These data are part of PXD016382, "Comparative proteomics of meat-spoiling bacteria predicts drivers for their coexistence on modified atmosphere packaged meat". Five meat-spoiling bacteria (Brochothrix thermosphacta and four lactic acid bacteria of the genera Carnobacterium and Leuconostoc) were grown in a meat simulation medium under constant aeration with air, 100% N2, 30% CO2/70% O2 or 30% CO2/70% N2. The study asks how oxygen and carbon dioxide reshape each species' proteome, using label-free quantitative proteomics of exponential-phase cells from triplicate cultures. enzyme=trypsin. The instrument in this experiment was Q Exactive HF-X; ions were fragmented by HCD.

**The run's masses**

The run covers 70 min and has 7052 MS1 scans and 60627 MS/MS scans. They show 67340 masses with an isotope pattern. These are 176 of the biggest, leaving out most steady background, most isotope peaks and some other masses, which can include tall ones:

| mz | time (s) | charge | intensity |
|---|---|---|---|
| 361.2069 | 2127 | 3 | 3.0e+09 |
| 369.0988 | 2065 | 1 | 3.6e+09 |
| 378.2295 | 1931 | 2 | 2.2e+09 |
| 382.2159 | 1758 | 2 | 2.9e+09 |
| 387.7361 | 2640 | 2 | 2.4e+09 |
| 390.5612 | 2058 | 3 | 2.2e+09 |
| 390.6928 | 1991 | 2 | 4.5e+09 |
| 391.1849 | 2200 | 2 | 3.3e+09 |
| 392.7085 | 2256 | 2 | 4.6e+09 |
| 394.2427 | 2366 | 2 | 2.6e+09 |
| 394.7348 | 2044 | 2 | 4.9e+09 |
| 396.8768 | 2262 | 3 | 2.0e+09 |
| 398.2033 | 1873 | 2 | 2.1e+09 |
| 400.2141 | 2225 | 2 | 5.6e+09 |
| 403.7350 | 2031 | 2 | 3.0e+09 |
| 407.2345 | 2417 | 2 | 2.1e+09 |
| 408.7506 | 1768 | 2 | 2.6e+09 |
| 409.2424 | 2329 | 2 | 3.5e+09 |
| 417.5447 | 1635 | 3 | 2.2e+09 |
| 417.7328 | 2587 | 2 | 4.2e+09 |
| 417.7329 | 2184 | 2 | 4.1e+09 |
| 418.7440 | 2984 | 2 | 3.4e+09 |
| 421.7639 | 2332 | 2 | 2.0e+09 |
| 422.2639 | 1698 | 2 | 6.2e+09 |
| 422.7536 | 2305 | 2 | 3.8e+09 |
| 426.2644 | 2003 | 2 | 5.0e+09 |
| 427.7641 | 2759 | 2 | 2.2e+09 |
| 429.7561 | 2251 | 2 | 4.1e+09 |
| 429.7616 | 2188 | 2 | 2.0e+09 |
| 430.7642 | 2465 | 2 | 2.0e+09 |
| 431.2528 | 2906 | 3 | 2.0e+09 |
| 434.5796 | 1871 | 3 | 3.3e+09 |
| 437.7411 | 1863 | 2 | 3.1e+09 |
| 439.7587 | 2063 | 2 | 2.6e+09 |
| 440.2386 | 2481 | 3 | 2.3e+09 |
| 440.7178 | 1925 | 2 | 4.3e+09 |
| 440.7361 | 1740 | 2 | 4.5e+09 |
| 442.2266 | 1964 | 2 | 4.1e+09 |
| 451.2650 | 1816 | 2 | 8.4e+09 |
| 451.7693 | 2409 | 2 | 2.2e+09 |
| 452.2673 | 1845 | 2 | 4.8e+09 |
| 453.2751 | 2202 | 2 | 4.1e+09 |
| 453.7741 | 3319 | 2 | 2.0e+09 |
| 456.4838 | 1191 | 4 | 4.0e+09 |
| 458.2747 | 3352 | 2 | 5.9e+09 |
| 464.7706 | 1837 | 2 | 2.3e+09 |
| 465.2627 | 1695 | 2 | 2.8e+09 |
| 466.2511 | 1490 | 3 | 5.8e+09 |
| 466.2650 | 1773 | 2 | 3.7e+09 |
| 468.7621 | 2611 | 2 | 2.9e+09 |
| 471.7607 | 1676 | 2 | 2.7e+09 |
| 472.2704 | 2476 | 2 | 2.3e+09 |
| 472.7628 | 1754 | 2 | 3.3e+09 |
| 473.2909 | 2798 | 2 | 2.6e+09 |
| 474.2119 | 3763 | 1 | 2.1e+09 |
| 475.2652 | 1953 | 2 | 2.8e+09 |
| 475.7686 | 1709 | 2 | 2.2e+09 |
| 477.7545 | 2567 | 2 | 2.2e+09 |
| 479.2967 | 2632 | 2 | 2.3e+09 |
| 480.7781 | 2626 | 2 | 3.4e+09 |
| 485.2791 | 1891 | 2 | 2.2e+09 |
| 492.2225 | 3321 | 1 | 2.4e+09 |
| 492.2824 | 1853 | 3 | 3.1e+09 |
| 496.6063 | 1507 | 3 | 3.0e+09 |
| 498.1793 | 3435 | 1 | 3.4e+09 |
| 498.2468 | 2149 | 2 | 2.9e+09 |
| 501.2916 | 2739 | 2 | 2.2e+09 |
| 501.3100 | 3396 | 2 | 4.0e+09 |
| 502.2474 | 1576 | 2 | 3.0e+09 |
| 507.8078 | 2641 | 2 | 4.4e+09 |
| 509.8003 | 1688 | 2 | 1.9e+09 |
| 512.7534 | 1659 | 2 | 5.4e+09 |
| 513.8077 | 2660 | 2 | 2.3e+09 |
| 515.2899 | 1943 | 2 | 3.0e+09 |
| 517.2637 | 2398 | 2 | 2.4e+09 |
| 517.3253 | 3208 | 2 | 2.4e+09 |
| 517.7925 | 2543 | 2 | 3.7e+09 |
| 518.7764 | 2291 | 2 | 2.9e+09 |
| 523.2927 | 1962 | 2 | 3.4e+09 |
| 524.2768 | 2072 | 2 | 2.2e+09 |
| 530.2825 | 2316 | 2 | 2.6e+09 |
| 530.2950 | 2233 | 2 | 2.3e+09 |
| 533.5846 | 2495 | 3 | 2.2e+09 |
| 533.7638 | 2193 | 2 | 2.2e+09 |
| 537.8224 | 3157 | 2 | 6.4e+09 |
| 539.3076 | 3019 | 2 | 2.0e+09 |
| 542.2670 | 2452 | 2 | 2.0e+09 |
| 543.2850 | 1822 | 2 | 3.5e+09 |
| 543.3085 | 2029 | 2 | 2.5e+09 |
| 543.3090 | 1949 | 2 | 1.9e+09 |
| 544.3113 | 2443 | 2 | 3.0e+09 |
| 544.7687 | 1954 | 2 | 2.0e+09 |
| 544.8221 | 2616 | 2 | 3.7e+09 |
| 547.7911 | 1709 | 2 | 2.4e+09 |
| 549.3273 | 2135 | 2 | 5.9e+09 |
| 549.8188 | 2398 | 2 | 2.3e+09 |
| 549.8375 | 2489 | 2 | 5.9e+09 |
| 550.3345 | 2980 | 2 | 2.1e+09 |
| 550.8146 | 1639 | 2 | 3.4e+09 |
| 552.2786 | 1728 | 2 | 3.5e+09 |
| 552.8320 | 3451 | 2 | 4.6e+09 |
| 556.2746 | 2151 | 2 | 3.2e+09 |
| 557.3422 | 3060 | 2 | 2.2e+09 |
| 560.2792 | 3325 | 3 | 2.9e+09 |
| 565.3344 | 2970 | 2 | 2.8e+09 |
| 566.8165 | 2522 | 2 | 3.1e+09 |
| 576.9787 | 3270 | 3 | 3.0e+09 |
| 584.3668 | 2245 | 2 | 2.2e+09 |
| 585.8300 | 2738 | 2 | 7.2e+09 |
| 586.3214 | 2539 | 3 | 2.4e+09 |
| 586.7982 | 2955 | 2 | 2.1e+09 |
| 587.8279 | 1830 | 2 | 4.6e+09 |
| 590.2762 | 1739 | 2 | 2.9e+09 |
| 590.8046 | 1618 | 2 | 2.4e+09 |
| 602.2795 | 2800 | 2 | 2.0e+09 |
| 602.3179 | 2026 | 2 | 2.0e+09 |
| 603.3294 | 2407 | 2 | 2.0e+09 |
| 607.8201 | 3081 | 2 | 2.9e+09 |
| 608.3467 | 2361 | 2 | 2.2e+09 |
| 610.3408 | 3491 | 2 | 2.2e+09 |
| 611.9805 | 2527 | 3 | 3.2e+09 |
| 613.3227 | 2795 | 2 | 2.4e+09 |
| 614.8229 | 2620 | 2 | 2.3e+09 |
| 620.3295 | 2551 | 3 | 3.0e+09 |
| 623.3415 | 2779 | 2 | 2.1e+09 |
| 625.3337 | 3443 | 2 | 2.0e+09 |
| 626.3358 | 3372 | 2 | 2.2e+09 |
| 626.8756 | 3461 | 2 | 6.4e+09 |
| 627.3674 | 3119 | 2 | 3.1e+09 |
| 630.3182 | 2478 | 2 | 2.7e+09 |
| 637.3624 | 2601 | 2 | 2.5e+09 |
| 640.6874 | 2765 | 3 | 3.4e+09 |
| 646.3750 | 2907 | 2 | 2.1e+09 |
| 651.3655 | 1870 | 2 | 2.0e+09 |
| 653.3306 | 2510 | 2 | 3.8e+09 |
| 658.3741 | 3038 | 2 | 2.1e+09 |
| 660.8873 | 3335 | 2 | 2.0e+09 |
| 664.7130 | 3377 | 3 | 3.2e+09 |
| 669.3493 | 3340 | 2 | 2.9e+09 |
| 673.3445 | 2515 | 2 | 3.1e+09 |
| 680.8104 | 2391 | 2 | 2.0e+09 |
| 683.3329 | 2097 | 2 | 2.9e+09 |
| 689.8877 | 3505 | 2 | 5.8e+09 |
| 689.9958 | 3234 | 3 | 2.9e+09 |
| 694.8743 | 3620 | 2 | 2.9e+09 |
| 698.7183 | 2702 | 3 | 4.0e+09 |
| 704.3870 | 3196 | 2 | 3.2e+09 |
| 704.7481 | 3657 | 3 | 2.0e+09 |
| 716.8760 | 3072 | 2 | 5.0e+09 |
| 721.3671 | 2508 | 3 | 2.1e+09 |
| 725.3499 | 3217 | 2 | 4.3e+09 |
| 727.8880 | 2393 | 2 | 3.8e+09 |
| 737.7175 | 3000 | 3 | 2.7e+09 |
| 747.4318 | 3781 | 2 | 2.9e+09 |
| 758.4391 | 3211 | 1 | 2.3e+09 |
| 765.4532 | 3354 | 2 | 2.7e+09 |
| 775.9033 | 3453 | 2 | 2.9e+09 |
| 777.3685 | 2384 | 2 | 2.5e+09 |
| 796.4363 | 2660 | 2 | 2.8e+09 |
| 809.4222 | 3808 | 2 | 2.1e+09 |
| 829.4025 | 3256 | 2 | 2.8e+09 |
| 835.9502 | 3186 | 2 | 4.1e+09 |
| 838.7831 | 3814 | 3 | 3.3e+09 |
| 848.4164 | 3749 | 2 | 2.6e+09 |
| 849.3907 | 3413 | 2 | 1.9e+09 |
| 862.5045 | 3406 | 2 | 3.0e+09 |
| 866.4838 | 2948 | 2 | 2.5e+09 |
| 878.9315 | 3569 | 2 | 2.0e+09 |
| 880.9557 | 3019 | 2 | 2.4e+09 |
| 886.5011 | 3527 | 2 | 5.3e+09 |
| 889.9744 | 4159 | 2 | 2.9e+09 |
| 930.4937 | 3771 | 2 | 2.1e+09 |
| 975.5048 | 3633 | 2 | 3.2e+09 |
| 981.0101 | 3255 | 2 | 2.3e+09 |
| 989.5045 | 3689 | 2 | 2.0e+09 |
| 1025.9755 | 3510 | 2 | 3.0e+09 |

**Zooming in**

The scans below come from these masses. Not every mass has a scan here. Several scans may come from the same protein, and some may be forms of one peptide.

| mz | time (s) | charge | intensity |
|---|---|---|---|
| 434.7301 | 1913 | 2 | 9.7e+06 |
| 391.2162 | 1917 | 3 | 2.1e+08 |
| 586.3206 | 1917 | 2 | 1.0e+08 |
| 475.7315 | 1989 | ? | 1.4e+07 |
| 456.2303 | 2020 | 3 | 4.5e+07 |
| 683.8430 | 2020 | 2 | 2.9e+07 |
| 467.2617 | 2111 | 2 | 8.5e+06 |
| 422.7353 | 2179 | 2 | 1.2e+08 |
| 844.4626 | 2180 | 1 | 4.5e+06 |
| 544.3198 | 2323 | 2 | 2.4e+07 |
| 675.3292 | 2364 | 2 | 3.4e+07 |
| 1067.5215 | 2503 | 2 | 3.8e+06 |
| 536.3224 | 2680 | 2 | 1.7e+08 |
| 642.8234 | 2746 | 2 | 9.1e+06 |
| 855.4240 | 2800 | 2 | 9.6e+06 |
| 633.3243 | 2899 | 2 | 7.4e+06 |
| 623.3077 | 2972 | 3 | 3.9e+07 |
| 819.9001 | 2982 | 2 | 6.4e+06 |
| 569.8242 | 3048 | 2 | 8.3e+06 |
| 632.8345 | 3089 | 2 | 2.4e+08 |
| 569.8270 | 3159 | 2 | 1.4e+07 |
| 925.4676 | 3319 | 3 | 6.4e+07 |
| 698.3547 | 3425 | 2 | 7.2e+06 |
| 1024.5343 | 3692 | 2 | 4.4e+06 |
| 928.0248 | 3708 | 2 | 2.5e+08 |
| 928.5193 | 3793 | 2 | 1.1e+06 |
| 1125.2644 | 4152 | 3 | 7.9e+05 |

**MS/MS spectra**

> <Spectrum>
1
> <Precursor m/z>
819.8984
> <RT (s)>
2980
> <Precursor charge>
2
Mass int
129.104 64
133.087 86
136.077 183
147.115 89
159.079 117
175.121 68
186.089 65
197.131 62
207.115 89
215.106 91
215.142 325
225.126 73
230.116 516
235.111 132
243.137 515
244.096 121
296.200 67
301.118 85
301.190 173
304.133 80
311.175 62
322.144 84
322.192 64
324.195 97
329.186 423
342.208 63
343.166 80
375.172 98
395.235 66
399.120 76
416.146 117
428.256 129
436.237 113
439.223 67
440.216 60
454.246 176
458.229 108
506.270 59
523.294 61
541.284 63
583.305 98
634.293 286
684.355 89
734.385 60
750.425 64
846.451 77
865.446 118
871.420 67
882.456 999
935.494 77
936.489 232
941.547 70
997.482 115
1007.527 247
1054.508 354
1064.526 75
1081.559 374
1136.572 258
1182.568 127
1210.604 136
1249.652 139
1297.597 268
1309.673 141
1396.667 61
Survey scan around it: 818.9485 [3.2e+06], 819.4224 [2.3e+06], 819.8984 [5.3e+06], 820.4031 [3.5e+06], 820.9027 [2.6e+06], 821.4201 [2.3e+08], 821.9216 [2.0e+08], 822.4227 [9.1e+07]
Fragment ions: y1 +R 175.121, y2 +F 322.192, y3 +N 436.237, y4 +F 583.305, y5 +T 684.355, y7 +PT 882.456, y8 +D 997.482, y9 +G 1054.508, y10 +Q 1182.568, y11 +D 1297.597, y12 +V 1396.667, b2 +EL 243.137, b3 +V 342.208, b2-H2O 225.126, b3-H2O 324.195, b4-H2O 439.223, a2 215.142, internal DQG 301.118, internal VDQ 343.166, internal DQGD 416.146
Best match: ELVDQGDPTTFNFR (0.99)

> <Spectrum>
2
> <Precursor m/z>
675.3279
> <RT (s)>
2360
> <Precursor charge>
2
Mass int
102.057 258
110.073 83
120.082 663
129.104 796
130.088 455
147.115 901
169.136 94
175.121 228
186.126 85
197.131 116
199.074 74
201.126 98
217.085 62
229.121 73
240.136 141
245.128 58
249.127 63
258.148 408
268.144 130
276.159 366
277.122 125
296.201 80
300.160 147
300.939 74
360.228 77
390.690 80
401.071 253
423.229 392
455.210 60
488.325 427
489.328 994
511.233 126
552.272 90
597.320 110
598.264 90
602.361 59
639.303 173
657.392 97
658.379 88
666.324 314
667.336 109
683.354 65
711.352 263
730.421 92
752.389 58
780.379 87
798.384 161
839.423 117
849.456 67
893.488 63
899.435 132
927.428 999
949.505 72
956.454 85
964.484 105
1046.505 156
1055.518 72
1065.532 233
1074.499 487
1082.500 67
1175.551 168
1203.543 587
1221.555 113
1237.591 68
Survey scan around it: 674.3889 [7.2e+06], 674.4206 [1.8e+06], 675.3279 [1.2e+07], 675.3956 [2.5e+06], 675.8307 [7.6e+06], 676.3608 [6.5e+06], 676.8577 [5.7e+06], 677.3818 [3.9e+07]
Fragment ions: y1 +K 147.115, y2 +E 276.159, y3 +F 423.229, y4 +E 552.272, y5 +S 639.303, y6 +L 752.389, y7 +S 839.423, b2 +[Gln->pyro-Glu]-QR 268.144, b4 +NE 511.233, b5 +S 598.264, b6 +L 711.352, b7 +S 798.384, b8 +E 927.428, b9 +F 1074.499, b10 +E 1203.543, y1-H2O 129.104, y1-NH3 130.088, y2-H2O 258.148, b7-H2O 780.379, b7-H2O²⁺ 390.690, b8-H2O²⁺ 455.210, a6 683.354, a8 899.435, a9 1046.505, a10 1175.551, parent-H2O²⁺ 666.324, internal ES-H2O 199.074, internal SL 201.126, internal ES 217.085, internal EF-CO 249.127, internal EF 277.122, immonium E 102.057, immonium F 120.082
Best match: [Gln->pyro-Glu]-QRNESLSEFEK (0.99)

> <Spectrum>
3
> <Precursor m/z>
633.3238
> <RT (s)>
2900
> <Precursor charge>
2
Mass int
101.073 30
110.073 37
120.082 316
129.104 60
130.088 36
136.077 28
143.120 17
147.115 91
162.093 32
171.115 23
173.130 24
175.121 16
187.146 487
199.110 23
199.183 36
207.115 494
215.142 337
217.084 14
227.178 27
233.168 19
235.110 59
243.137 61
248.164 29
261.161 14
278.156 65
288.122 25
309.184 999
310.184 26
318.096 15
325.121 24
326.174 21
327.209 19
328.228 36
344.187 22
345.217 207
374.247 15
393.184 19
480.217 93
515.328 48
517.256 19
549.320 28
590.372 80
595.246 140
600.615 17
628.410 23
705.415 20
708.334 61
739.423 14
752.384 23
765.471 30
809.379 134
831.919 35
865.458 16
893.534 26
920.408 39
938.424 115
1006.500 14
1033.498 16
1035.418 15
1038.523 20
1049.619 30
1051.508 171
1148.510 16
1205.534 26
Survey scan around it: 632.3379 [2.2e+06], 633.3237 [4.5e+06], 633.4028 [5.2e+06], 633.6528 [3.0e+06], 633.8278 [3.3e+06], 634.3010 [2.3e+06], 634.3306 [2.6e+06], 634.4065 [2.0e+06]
Fragment ions: y1 +K 147.115, y2 +M 278.156, y3 +D 393.184, y4 +S 480.217, y5 +N[Deamidated] 595.246, y6 +L 708.334, y7 +T 809.379, y8 +E 938.424, y9 +L 1051.508, b2 +TL 215.142, b3 +L 328.228, y1-H2O 129.104, y1-NH3 130.088, y8-H2O 920.408, y9-H2O 1033.498, y9-H2O²⁺ 517.256, a2 187.146, internal N[Deamidated]SD 318.096, internal LET-H2O 326.174, internal LET 344.187
Best match: TLLETLN[Deamidated]SDMK (0.99)

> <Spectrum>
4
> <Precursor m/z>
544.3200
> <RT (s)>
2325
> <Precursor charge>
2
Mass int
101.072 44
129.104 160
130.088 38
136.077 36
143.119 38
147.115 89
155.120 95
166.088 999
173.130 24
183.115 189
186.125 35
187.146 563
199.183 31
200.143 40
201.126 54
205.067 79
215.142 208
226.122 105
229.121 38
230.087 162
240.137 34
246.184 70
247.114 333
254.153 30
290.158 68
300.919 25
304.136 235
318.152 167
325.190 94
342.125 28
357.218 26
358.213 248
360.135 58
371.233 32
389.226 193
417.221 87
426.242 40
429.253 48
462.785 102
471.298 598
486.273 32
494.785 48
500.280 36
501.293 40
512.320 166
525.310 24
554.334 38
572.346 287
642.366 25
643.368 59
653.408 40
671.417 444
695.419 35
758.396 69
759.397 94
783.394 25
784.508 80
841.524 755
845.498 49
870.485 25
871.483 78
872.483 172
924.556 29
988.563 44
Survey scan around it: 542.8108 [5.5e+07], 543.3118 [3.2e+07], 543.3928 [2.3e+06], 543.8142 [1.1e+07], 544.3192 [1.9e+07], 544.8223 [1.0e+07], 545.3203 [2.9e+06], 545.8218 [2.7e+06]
Fragment ions: y1 +K 147.115, y2 +V 246.184, y4 +PQ 471.298, y5 +T 572.346, y6 +V 671.417, y7 +I 784.508, y8 +G 841.524, y9 +M[Oxidation] 988.563, y9²⁺ 494.785, b2 +VM[Oxidation] 247.114, b3 +G 304.136, b4 +I 417.221, y1-H2O 129.104, y1-NH3 130.088, y3-NH3 357.218, y5-H2O 554.334, y6-H2O 653.408, y9-CH4SO 924.556, y9-CH4SO²⁺ 462.785, y9-NH3²⁺ 486.273, b2-CH4SO 183.115, b3-CH4SO 240.137, a4 389.226, parent-CH4SO²⁺ 512.320, internal M[Oxidation]GI 318.152, internal PQV 325.190, internal GIVT 371.233, internal VTPQ 426.242, immonium Q 101.072
Best match: VM[Oxidation]GIVTPQVK (0.99)

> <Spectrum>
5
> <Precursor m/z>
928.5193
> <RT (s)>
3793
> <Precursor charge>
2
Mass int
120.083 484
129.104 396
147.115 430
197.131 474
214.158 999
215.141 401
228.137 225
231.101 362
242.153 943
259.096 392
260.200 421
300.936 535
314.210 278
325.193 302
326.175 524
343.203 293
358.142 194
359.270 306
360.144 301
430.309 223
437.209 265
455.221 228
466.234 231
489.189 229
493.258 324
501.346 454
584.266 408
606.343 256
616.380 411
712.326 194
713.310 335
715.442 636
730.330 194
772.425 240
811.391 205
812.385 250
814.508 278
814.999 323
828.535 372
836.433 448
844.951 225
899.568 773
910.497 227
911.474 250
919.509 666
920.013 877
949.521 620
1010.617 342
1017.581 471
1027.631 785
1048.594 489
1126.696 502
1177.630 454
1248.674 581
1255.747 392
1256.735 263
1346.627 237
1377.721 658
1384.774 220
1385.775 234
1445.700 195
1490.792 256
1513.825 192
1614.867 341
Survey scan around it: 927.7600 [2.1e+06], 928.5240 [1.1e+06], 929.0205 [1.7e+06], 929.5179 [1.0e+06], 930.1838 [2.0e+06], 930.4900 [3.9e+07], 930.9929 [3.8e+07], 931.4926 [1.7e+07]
Fragment ions: y1 +K 147.115, y2 +L 260.200, y3 +V 359.270, y4 +A 430.309, y5 +A 501.346, y6 +N[Deamidated] 616.380, y7 +V 715.442, y8 +I 828.535, y9 +A 899.568, y10 +Q 1027.631, y11 +V 1126.696, y12 +E 1255.747, y13 +E 1384.774, y14 +E 1513.825, y15 +T 1614.867, b2 +QL 242.153, b3 +T 343.203, b6 +EEE 730.330, y1-H2O 129.104, y10-NH3 1010.617, b3-H2O 325.193, b3-NH3 326.175, b4-NH3 455.221, b5-NH3 584.266, b6-H2O 712.326, b6-NH3 713.310, b7-H2O 811.391, b7-NH3 812.385, a2 214.158, parent-H2O²⁺ 919.509, parent-NH3²⁺ 920.013, internal LT-H2O 197.131, internal LT 215.141, internal VQ 228.137, internal TE 231.101, internal EE 259.096, internal TEE 360.144, internal TEEE 489.189, y13 isotope 1385.775
Best match: QLTEEEVQAIVN[Deamidated]AAVLK (0.99)

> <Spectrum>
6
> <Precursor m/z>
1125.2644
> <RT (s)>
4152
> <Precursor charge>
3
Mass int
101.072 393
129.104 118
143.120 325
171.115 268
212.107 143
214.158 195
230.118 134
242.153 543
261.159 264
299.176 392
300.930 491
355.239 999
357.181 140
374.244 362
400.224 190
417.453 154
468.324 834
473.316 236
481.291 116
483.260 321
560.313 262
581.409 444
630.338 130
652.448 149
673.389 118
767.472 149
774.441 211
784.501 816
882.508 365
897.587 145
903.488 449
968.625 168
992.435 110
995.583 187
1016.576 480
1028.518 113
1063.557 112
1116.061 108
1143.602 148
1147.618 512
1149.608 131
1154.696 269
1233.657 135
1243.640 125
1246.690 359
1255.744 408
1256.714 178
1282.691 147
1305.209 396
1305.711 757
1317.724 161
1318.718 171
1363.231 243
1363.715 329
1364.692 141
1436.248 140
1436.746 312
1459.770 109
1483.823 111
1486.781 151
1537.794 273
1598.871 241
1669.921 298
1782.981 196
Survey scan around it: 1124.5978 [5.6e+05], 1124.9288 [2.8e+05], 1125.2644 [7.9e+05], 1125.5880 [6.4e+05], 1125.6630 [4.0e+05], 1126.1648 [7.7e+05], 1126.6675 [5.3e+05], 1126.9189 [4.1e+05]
Fragment ions: y5 560.313, y6 +I 673.389, y7 +T 774.441, y8 +E 903.488, y9 +I 1016.576, y10 +M 1147.618, y11 +V 1246.690, y12 +A 1317.724, y23²⁺ 1305.209, y25²⁺ +FD 1436.248, y26²⁺ +T 1486.781, b2 +GI 171.115, b3 +Q 299.176, b4 +T 400.224, b19²⁺ 1063.557, y1-H2O 129.104, b5-H2O 483.260, b6-H2O 630.338, a2 143.120, internal PNLR 481.291, immonium Q 101.072, y23²⁺ isotope 1305.711, y12 isotope 1318.718, y25²⁺ isotope 1436.746
Best match: GIQTTFDPNLRPALWESQAVMIETINDLAK at M+2 (0.85)

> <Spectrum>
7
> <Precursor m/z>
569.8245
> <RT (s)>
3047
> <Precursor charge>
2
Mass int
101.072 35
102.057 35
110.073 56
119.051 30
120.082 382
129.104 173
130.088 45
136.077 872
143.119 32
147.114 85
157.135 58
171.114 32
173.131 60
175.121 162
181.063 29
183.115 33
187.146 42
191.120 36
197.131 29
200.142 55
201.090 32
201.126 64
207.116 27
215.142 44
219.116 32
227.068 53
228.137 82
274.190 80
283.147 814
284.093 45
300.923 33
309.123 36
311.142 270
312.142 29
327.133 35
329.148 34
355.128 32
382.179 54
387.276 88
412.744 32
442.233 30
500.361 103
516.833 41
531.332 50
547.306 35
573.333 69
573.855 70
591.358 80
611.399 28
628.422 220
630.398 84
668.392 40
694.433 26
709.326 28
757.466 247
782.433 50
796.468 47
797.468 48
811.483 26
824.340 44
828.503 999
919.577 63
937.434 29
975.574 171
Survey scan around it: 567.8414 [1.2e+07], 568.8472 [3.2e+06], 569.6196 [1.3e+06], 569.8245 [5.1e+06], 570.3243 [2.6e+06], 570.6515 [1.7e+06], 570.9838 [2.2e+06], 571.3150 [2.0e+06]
Fragment ions: y1 +R 175.121, y2 +V 274.190, y3 +I 387.276, y4 +L 500.361, y5 +Q 628.422, y6 +E 757.466, y7 +A 828.503, y8 +F 975.574, b2 +YF 311.142, b3 +A 382.179, y5-NH3 611.399, y7-NH3 811.483, a2 283.147, internal FA-CO 191.120, internal AE 201.090, internal FA 219.116, internal AEQ 329.148, internal AEQL 442.233, immonium Q 101.072, immonium E 102.057, immonium F 120.082, immonium Y 136.077
Best match: YFAEQLIVR (0.99)

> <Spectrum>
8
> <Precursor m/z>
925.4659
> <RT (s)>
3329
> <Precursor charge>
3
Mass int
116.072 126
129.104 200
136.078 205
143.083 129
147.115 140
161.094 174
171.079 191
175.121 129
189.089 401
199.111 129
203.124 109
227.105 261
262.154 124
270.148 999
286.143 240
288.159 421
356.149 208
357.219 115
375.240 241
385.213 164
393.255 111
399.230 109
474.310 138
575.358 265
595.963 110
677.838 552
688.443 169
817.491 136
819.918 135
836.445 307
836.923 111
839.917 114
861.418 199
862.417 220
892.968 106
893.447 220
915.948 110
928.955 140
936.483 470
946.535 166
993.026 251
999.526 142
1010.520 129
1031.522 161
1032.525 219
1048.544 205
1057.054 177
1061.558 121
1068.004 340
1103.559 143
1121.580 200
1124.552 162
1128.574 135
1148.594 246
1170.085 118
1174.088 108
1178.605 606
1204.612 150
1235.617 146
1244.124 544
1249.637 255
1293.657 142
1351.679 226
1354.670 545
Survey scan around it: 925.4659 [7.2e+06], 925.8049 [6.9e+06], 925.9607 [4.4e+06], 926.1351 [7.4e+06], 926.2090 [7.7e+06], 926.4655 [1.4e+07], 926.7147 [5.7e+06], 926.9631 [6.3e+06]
Fragment ions: y1 +R 175.121, y2 +S 262.154, y3 +L 375.240, y4 +V 474.310, y5 +T 575.358, y6 +L 688.443, y7 +E 817.491, y8 +E 946.535, y9 +D 1061.558, y10 +S 1148.594, y11 +T 1249.637, y16²⁺ 892.968, y17²⁺ +S 936.483, y18²⁺ +I 993.026, y19²⁺ +Q 1057.054, y20²⁺ +E 1121.580, y21²⁺ +N 1178.605, y22²⁺ +M 1244.124, y23²⁺ +V 1293.657, b2 +ST 189.089, b3 +V 288.159, b10 1103.559, y19-NH3²⁺ 1048.544, y21-NH3²⁺ 1170.085, y22-NH3²⁺ 1235.617, b2-H2O 171.079, b3-H2O 270.148, a2 161.094
Best match: STVMNEQISLGHDLTSDEELTVLSR (0.99)
Probable second peptide in the scan: VDAVIFTAGIGENDAVTR [z=2] - b3 286.143, b4 385.213, y8 861.418, y10 1031.522

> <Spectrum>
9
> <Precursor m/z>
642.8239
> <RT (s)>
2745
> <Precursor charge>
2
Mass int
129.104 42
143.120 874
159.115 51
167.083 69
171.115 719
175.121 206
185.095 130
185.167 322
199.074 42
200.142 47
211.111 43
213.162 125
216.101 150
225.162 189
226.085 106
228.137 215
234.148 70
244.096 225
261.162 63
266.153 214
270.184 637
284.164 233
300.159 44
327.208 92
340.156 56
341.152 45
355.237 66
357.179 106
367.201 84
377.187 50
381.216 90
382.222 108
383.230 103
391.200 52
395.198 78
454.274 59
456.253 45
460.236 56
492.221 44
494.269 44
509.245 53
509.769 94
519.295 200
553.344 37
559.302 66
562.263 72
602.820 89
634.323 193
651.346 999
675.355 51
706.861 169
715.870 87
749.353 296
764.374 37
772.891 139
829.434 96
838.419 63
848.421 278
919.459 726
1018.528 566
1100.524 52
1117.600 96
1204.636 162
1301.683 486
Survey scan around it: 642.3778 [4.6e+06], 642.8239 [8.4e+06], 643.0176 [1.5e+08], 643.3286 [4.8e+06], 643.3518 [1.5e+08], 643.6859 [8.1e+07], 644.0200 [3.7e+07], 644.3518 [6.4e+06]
Fragment ions: y1 +R 175.121, y3 +SD 377.187, y5 +AN 562.263, y6 +L 675.355, y7 +Y 838.419, y9 +DF 1100.524, b3 +IAD 300.159
Best match: IADFYLANSDR (0.90)
Probable second peptide in the scan: GIVLNEPSVVAVDDKTDR [z=3] - b2 171.115, b3 270.184, y3 391.200, y4 519.295, y5 634.323, y6 749.353, y7 848.421, y8 919.459, y9 1018.528, y10 1117.600, y11 1204.636, y12 1301.683

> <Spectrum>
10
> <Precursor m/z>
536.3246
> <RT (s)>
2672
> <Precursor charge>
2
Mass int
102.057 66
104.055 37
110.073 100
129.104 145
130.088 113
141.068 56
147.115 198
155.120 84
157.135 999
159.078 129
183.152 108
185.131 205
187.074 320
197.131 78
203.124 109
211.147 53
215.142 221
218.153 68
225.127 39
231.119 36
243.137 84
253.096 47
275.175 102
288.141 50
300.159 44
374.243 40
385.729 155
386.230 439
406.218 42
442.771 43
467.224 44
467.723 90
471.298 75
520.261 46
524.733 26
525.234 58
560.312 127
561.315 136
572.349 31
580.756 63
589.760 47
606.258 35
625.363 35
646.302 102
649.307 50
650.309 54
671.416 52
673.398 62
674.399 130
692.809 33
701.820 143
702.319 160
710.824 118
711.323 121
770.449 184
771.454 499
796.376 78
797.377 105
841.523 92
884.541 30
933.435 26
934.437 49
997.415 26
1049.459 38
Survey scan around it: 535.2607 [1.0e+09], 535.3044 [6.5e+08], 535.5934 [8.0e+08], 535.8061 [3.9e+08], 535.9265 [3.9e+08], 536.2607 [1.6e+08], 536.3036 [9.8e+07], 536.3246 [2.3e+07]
Against scan 4, this peptide measures about 15.99 Da lighter. Shared peaks include scan 4's y1, y4, y5, y6 and y8. Shifted by that mass: scan 4's b2 to 231.119, b3 to 288.141.
Fragment ions: y1 +K 147.115, y3 +QV 374.243, y4 +P 471.298, y5 +T 572.349, y6 +V 671.416, y8 +GI 841.523, b2 +VM 231.119, b3 +G 288.141, y1-H2O 129.104, y1-NH3 130.088, a2 203.124, immonium M 104.055
Best match: VMGIVTPQVK (0.90)
Probable second peptide in the scan: AIELEDHFENMGAK [z=3] - b2 185.131, y2 218.153, y3 275.175, y4 406.218, y5 520.261, y6 649.307, y7 796.376, y8 933.435

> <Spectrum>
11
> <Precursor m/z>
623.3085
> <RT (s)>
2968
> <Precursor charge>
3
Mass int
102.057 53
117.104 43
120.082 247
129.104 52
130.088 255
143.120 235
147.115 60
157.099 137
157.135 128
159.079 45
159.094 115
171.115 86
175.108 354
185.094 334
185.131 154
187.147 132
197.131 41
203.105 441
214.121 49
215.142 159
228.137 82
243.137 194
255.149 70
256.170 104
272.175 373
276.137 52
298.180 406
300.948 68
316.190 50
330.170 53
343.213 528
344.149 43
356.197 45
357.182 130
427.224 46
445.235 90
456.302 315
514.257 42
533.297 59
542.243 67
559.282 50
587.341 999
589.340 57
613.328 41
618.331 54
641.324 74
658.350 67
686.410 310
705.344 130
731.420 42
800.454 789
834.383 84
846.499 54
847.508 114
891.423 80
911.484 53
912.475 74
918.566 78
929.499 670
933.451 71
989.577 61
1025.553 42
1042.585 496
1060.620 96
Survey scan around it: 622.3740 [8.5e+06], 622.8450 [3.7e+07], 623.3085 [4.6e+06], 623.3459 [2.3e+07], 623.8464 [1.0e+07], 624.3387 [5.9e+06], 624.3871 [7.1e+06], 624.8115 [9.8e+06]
Fragment ions: no ion series assigned
Best match: no peptide assigned

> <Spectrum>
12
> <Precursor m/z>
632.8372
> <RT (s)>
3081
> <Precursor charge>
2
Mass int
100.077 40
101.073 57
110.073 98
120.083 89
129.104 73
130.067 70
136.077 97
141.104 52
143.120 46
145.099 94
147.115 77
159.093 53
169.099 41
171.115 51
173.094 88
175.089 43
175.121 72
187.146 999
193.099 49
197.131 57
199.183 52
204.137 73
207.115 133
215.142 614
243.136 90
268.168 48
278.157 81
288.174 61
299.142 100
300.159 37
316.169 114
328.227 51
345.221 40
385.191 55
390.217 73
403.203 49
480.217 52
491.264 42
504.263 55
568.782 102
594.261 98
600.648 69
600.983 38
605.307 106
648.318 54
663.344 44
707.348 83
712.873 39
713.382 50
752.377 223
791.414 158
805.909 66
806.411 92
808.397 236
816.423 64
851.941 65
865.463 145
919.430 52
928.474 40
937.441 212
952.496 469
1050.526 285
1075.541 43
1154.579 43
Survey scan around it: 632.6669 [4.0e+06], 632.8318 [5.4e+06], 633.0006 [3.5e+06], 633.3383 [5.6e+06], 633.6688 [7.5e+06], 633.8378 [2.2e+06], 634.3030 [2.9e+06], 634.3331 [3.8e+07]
Against scan 3, the neutral mass is about 0.97 Da lighter. Shared peaks include that scan's b2, b3, y1, y2 and y4. Shifted by that mass: scan 3's y5 to 594.261, y6 to 707.348, y7 to 808.397, y8 to 937.441, y9 to 1050.526.
Fragment ions: y1 +K 147.115, y2 +M 278.157, y4 +SD 480.217, y5 +N 594.261, y6 +L 707.348, y7 +T 808.397, y8 +E 937.441, y9 +L 1050.526, b2 +TL 215.142, b3 +L 328.227, y1-H2O 129.104, y8-H2O 919.430, b2-H2O 197.131, a2 187.146, internal LE 243.136
Best match: TLLETLNSDMK (0.99)
Probable second peptide in the scan: VPAGSEGLIFHPYLGGER [z=3] - y1 175.121, b3 268.168, y7 791.414, y8 928.474, y9 1075.541

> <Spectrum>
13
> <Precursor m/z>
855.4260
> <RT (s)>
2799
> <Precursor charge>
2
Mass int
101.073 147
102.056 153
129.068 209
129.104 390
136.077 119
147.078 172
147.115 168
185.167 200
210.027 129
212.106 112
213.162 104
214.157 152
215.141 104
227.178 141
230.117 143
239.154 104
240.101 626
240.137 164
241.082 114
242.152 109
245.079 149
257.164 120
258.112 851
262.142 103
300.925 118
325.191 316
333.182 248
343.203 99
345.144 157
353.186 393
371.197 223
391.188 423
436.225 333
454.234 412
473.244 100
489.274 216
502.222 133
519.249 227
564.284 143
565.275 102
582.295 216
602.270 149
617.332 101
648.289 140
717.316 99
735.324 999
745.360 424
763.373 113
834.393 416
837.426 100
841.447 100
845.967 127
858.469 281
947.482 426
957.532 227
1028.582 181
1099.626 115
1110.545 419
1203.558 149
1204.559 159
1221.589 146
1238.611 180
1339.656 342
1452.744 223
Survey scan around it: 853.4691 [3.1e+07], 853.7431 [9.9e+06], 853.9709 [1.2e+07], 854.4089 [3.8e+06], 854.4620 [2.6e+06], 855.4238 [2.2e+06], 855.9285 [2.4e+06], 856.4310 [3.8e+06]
Fragment ions: y3 +KED 391.188, y4 +Q 519.249, y5 +E 648.289, y6 +S 735.324, y7 +V 834.393, y8 +L 947.482, y9 +Y 1110.545, y10 +Q 1238.611, y11 +T 1339.656, y12 +L 1452.744, b2 +EQ 258.112, b3 +L 371.197, b6 +TQY 763.373, y2-H2O 245.079, y4-NH3 502.222, y6-H2O 717.316, y10-NH3 1221.589, b2-H2O 240.101, b2-NH3 241.082, b3-H2O 353.186, b4-H2O 454.234, b5-H2O 582.295, b6-H2O 745.360, a1 102.056, a2 230.117, a3 343.203, internal LV-CO 185.167, internal LV 213.162, internal QL-CO 214.157, internal LT 215.141, internal QL 242.152, internal QK 257.164, internal SEQ 345.144, internal SEQK 473.244, immonium Q 101.073, immonium Y 136.077
Best match: EQLTQYLVSEQKED (0.99)

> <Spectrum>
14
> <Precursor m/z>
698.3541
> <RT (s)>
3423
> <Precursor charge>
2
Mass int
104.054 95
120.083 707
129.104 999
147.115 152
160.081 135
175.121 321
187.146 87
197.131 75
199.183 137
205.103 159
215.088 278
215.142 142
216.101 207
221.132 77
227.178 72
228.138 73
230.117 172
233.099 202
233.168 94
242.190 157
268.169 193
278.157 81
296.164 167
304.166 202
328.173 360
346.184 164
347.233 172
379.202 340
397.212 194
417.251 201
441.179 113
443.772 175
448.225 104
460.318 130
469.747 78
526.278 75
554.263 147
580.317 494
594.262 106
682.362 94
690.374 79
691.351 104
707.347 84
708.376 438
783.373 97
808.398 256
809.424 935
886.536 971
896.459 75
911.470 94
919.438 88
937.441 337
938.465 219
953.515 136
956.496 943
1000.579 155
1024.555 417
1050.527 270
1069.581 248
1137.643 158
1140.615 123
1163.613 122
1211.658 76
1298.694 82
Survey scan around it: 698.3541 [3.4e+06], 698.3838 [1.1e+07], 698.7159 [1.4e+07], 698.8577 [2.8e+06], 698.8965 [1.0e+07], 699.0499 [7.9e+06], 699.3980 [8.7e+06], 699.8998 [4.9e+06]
Relative to scan 12, the neutral mass is about 131.03 Da heavier. Shared peaks include scan 12's y1, y2, y5, y6, y7, y8 and y9. Shifted by that mass: scan 12's b2 to 346.184 (b3 here).
Fragment ions: y1 +K 147.115, y2 +M 278.157, y5 +NSD 594.262, y6 +L 707.347, y7 +T 808.398, y8 +E 937.441, y9 +L 1050.527, y10 +L 1163.613, b2 +MT 233.099, b3 +L 346.184, y1-H2O 129.104, y8-H2O 919.438, b2-H2O 215.088, b3-H2O 328.173, a2 205.103, immonium M 104.054
Best match: MTLLETLNSDMK (0.99)
Probable second peptide in the scan: IKPDNNLSAALFTQYLER [z=3] - y1 175.121, b2 242.190, y2 304.166, y3 417.251, y4 580.317, b6 682.362, y5 708.376, y6 809.424, b9 953.515, y7 956.496, b10 1024.555, y8 1069.581, b11 1137.643, y9 1140.615, y10 1211.658, y11 1298.694

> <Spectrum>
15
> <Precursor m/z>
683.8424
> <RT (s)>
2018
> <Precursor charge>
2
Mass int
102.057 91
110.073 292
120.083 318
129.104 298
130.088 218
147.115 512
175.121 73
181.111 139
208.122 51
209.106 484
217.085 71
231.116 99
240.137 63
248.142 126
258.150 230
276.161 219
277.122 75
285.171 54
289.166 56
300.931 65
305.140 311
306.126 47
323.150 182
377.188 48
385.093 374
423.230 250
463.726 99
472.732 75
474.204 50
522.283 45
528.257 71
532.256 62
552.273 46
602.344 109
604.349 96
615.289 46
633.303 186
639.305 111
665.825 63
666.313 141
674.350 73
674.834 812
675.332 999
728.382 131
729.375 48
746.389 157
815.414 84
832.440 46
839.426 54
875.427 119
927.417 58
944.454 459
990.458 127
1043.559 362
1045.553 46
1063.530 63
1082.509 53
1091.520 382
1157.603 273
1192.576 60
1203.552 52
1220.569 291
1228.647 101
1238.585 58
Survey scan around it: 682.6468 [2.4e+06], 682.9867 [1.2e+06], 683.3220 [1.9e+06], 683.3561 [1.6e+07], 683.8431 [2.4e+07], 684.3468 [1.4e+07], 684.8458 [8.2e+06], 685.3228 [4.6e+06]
Relative to scan 2, this peptide measures about 17.03 Da heavier. The peaks in common include that scan's y1, y2, y3, y4, y5 and y7. Shifted by that mass: that scan's b2 to 285.171, b4 to 528.257, b5 to 615.289, b6 to 728.382, b7 to 815.414.
Fragment ions: y1 +K 147.115, y2 +E 276.161, y3 +F 423.230, y4 +E 552.273, y5 +S 639.305, y7 +SL 839.426, y9 +NE 1082.509, b2 +QR 285.171, b4 +NE 528.257, b5 +S 615.289, b6 +L 728.382, b7 +S 815.414, b8 +E 944.454, b8²⁺ 472.732, b9 +F 1091.520, b10 +E 1220.569, y1-H2O 129.104, y1-NH3 130.088, y2-H2O 258.150, b8-NH3 927.417, b8-H2O²⁺ 463.726, b10-NH3 1203.552, a9 1063.530, a10 1192.576, parent-H2O²⁺ 674.834, parent-NH3²⁺ 675.332, internal ES 217.085, internal EF 277.122, immonium E 102.057, immonium F 120.083
Best match: QRNESLSEFEK (0.99)

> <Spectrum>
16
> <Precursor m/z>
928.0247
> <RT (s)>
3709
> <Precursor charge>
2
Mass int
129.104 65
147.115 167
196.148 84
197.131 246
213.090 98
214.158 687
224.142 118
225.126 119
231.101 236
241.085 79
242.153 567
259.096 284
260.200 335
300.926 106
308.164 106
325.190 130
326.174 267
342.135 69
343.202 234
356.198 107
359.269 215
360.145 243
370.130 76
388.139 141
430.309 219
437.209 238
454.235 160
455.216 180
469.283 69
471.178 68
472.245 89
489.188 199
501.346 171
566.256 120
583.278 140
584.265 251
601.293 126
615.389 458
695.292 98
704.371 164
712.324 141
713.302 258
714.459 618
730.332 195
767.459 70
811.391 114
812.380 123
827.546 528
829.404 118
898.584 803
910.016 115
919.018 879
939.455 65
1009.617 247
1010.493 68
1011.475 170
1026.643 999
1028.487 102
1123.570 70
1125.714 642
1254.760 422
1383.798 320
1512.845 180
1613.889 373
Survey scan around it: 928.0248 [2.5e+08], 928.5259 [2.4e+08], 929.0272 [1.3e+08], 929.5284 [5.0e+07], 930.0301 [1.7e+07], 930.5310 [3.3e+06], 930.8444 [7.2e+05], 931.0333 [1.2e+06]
Against scan 5, this peptide measures about 0.99 Da lighter. Recurring here: scan 5's b2, b3, b6, y1, y2, y3, y4 and y5. Moved by the same mass: that scan's y6 to 615.389, y7 to 714.459, y8 to 827.546, y9 to 898.584, y10 to 1026.643.
Fragment ions: y1 +K 147.115, y2 +L 260.200, y3 +V 359.269, y4 +A 430.309, y5 +A 501.346, y6 +N 615.389, y7 +V 714.459, y8 +I 827.546, y9 +A 898.584, y10 +Q 1026.643, y11 +V 1125.714, y12 +E 1254.760, y13 +E 1383.798, y14 +E 1512.845, y15 +T 1613.889, b2 +QL 242.153, b3 +T 343.202, b4 +E 472.245, b5 +E 601.293, b6 +E 730.332, b7 +V 829.404, y1-H2O 129.104, y10-NH3 1009.617, b2-H2O 224.142, b2-NH3 225.126, b3-H2O 325.190, b3-NH3 326.174, b4-H2O 454.235, b4-NH3 455.216, b5-H2O 583.278, b5-NH3 584.265, b6-H2O 712.324, b6-NH3 713.302, b7-H2O 811.391, b7-NH3 812.380, b8-H2O 939.455, b9-H2O 1010.493, b9-NH3 1011.475, b10-H2O 1123.570, a2 214.158, parent-H2O²⁺ 919.018, internal TE-H2O 213.090, internal TE 231.101, internal EE-H2O 241.085, internal EE 259.096, internal TEE-H2O 342.135, internal VNAA 356.198, internal TEE 360.145, internal EEE-H2O 370.130, internal EEE 388.139, internal TEEE 489.188
Best match: QLTEEEVQAIVNAAVLK (0.99)

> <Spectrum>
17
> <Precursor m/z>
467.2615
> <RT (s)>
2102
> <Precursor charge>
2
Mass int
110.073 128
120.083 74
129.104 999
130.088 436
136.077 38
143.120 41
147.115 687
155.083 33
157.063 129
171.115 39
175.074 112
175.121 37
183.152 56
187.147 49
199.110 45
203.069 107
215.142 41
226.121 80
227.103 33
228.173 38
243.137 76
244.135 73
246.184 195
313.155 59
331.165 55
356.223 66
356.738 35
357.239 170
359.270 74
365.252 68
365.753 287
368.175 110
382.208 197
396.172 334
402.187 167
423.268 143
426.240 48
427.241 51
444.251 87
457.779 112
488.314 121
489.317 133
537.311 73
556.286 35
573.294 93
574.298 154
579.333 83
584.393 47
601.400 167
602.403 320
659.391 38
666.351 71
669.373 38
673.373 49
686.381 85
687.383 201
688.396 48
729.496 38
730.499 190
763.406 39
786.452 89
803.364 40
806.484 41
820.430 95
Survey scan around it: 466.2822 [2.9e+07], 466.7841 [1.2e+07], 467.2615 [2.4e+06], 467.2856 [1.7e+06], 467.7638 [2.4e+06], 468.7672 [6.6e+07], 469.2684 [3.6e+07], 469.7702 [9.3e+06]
Fragment ions: y1 +K 147.115, y2 +V 246.184, y5 +GAY 537.311, y6 +E 666.351, y7 +P 763.406, y7²⁺ 382.208, y8 +G 820.430, b2 +LG 171.115, y1-H2O 129.104, y1-NH3 130.088, y2-H2O 228.173, a2 143.120, immonium Y 136.077
Best match: LGPEGAYVK (0.99)

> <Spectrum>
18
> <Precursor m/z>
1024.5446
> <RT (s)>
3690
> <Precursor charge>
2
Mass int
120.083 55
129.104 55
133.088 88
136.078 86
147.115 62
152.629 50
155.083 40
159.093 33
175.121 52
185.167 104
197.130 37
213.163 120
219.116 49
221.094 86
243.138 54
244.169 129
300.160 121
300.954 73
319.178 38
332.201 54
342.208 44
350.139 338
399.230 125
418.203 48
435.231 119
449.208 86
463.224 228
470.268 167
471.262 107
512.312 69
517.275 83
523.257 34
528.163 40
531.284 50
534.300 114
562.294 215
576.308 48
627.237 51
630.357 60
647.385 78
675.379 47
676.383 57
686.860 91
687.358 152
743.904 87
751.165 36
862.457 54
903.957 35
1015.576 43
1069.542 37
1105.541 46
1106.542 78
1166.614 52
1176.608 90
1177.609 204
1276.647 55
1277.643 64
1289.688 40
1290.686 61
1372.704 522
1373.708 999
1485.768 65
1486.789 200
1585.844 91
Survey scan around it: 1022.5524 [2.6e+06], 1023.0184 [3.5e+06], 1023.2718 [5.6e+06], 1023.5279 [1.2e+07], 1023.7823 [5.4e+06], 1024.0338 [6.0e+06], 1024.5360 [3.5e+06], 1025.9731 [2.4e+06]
Fragment ions: y1 +R 175.121, y3 +GS 319.178, y6 +ILM 676.383, y8 +GE 862.457, y15 1585.844, b2 +YG 221.094, b3 +E 350.139, b4 +I 463.224, b5 +V 562.294, b6 +L 675.379, b14 1485.768, a4 435.231, a5 534.300, a6 647.385, internal GEI 300.160, internal EIV 342.208, internal GEIV 399.230, immonium Y 136.078
Best match: YGEIVLPGIN[Deamidated]EGEILMGSR (0.45) / YGEIVLPGINEGEILMGSR at M+1 (0.45)
The 1 Da shift has two readings: isotope or deamidation.

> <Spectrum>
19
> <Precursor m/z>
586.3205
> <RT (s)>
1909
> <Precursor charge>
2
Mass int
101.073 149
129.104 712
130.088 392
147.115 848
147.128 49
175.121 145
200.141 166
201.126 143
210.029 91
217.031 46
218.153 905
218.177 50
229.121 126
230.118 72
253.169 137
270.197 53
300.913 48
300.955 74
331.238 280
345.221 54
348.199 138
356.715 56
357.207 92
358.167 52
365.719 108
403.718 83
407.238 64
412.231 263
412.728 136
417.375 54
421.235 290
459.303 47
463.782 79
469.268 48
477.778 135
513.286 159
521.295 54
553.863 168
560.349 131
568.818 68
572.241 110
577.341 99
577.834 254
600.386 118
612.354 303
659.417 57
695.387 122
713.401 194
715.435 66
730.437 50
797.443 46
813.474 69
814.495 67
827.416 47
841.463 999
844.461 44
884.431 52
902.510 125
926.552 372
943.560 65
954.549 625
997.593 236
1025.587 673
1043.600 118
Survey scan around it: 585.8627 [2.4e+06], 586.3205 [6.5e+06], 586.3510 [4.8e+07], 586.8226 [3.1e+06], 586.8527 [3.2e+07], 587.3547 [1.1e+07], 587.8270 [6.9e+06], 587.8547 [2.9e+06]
Fragment ions: y1 +R 175.121, y3 +GI 345.221, y6 +LAA 600.386, y8 +ED 844.461, b5 572.241, b8 +LAA 827.416, b9 +G 884.431
Best match: GNREDLAAGIR (0.90)
Probable second peptide in the scan: IRNEVTQLAK [z=2] - y1 147.115, y2 218.153, b2 270.197, y3 331.238, b4 513.286, y5 560.349, b5 612.354, y6 659.417, b6 713.401, b7 841.463, b8 954.549, b9 1025.587

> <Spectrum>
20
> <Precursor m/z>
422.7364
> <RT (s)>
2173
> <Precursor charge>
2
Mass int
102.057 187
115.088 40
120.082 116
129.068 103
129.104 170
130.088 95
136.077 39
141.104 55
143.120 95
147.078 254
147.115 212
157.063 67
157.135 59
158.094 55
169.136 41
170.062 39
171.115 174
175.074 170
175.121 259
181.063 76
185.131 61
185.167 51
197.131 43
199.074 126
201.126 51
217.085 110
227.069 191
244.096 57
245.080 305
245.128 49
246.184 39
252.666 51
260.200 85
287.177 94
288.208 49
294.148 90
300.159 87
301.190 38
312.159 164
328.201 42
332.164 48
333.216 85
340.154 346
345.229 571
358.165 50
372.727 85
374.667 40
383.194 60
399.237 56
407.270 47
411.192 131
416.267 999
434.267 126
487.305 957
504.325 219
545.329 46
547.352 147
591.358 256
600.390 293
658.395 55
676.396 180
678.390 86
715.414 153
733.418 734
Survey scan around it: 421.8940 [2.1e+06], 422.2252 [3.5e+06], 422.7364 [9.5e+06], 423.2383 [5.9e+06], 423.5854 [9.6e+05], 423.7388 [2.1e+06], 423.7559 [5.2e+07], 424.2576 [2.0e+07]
Relative to scan 19, this peptide measures about 327.17 Da lighter. The peaks in common include scan 19's y1, y3 and y6. Shifted by that mass: scan 19's b5 to 245.080 (b2 here).
Fragment ions: y1 +R 175.121, y2 +I 288.208, y3 +G 345.229, y4 +A 416.267, y5 +A 487.305, y6 +L 600.390, y7 +D 715.414, b2 +ED 245.080, b3 +L 358.165, y1-NH3 158.094, y3-NH3 328.201, y4-NH3 399.237, b2-H2O 227.069, b3-H2O 340.154, b4-H2O 411.192, a1 102.057, a2 217.085, internal AG 129.068, internal GI-CO 143.120, internal LA-CO 157.135, internal GI 171.115, internal LA 185.131, internal DLA 300.159
Best match: EDLAAGIR (0.99)

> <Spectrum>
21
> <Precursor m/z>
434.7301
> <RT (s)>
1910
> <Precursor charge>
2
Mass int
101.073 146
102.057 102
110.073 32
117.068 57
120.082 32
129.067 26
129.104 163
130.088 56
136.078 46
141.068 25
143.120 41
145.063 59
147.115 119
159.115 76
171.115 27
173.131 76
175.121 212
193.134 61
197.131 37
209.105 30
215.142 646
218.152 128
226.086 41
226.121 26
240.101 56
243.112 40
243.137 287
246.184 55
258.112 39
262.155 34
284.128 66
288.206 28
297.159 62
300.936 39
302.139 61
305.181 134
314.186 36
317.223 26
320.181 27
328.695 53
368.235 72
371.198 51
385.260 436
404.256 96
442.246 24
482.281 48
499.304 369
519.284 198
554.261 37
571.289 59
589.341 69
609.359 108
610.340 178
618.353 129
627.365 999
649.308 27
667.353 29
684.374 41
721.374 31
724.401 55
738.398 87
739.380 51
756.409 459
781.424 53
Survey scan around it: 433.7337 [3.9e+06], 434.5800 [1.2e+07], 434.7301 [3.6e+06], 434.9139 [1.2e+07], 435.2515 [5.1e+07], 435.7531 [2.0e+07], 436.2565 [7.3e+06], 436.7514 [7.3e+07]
Fragment ions: y1 +K 147.115, y2 +V 246.184, y5 +SYI 609.359, y5²⁺ 305.181, y6 +D 724.401, y7 +G 781.424, b2 +SG 145.063, y1-H2O 129.104, y1-NH3 130.088, a2 117.068, immonium Y 136.078
Best match: SGDSYIVK (0.90)
Probable second peptide in the scan: ANKQELVDSVAK [z=3] - y2 218.152, b3 314.186, y3 317.223, y4 404.256, b4 442.246, y5 519.284, b5 571.289, y6 618.353, b6 684.374

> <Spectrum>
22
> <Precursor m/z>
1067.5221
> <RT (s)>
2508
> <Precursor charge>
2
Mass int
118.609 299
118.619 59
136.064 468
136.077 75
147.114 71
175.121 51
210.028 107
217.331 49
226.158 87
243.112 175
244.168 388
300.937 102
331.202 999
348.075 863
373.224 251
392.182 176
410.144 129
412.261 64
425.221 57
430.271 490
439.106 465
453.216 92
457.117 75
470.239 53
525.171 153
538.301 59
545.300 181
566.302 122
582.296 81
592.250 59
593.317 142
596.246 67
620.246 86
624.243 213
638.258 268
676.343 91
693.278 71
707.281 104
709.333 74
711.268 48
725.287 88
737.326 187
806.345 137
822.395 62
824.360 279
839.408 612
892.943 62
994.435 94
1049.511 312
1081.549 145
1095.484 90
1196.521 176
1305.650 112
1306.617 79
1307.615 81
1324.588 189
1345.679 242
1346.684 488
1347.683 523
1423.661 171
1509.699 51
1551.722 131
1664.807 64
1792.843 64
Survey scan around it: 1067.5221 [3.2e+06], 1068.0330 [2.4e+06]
Fragment ions: y1 +R 175.121, y3 +PT 373.224, y9 994.435, y10 +T 1095.484, y11 +T 1196.521, y12 +Q 1324.588, y13 +V 1423.661, y14 +Q 1551.722, y15 +L 1664.807, b3 +GNA 243.112, b6 +VGA 470.239, b6-NH3 453.216, b7-NH3 566.302, immonium Y 136.077
Best match: GNAVGALQVQTTGDNDGYPTR (0.99)

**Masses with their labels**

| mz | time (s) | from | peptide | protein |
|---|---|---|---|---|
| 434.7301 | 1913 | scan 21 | SGDSYIVK | Sugar kinase (A0AB35G152) |
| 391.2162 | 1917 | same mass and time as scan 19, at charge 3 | GNREDLAAGIR | GatB/YqeY domain-containing protein (A0AB35G0Q6) |
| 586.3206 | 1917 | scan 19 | GNREDLAAGIR | GatB/YqeY domain-containing protein (A0AB35G0Q6) |
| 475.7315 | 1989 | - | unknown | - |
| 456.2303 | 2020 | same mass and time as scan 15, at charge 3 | QRNESLSEFEK | a variant or close relative of GatB/YqeY domain-containing protein (A0AB35G0Q6) |
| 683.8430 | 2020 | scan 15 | QRNESLSEFEK | a variant or close relative of GatB/YqeY domain-containing protein (A0AB35G0Q6) |
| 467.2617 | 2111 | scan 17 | LGPEGAYVK | Sugar kinase (A0AB35G152) |
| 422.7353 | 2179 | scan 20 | EDLAAGIR | GatB/YqeY domain-containing protein (A0AB35G0Q6) |
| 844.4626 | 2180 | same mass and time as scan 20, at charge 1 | EDLAAGIR | GatB/YqeY domain-containing protein (A0AB35G0Q6) |
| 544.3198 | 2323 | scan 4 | VM[Oxidation]GIVTPQVK | GatB/YqeY domain-containing protein (A0AB35G0Q6) |
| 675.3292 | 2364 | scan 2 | [Gln->pyro-Glu]-QRNESLSEFEK | a variant or close relative of GatB/YqeY domain-containing protein (A0AB35G0Q6) |
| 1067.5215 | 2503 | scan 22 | GNAVGALQVQTTGDNDGYPTR | Sugar kinase (A0AB35G152) |
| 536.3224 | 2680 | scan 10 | VMGIVTPQVK | GatB/YqeY domain-containing protein (A0AB35G0Q6) |
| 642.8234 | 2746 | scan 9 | IADFYLANSDR | Sugar kinase (A0AB35G152) |
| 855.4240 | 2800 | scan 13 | EQLTQYLVSEQKED | Sugar kinase (A0AB35G152) |
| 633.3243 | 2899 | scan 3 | TLLETLN[Deamidated]SDMK | GatB/YqeY domain-containing protein (A0AB35G0Q6) |
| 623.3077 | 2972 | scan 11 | unknown | - |
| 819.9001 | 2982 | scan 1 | ELVDQGDPTTFNFR | Sugar kinase (A0AB35G152) |
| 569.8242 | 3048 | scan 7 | YFAEQLIVR | Sugar kinase (A0AB35G152) |
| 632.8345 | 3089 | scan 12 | TLLETLNSDMK | GatB/YqeY domain-containing protein (A0AB35G0Q6) |
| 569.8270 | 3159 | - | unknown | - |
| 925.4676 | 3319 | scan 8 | STVMNEQISLGHDLTSDEELTVLSR | GatB/YqeY domain-containing protein (A0AB35G0Q6) |
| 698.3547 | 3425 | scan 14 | MTLLETLNSDMK | GatB/YqeY domain-containing protein (A0AB35G0Q6) |
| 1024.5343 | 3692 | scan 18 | YGEIVLPGIN[Deamidated]EGEILMGSR (uncertain) | Sugar kinase (A0AB35G152) |
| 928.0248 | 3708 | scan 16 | QLTEEEVQAIVNAAVLK | GatB/YqeY domain-containing protein (A0AB35G0Q6) |
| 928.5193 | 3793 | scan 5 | QLTEEEVQAIVN[Deamidated]AAVLK | GatB/YqeY domain-containing protein (A0AB35G0Q6) |
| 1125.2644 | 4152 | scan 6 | GIQTTFDPNLRPALWESQAVMIETINDLAK at M+2 | Sugar kinase (A0AB35G152) |

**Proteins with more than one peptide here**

- Scans 1, 6, 7, 9, 13, 17, 18, 21 and 22: 9 peptides of Sugar kinase (KII88_07145, A0AB35G152). These scans cover residues 94-107, 150-207, 212-222, 230-238, 241-248 and 286-320 of its 320 residues.
- Scans 2, 3, 4, 5, 8, 10, 12, 14, 15, 16, 19 and 20: 8 peptides of GatB/YqeY domain-containing protein (KII88_07645, A0AB35G0Q6) or of its close relatives.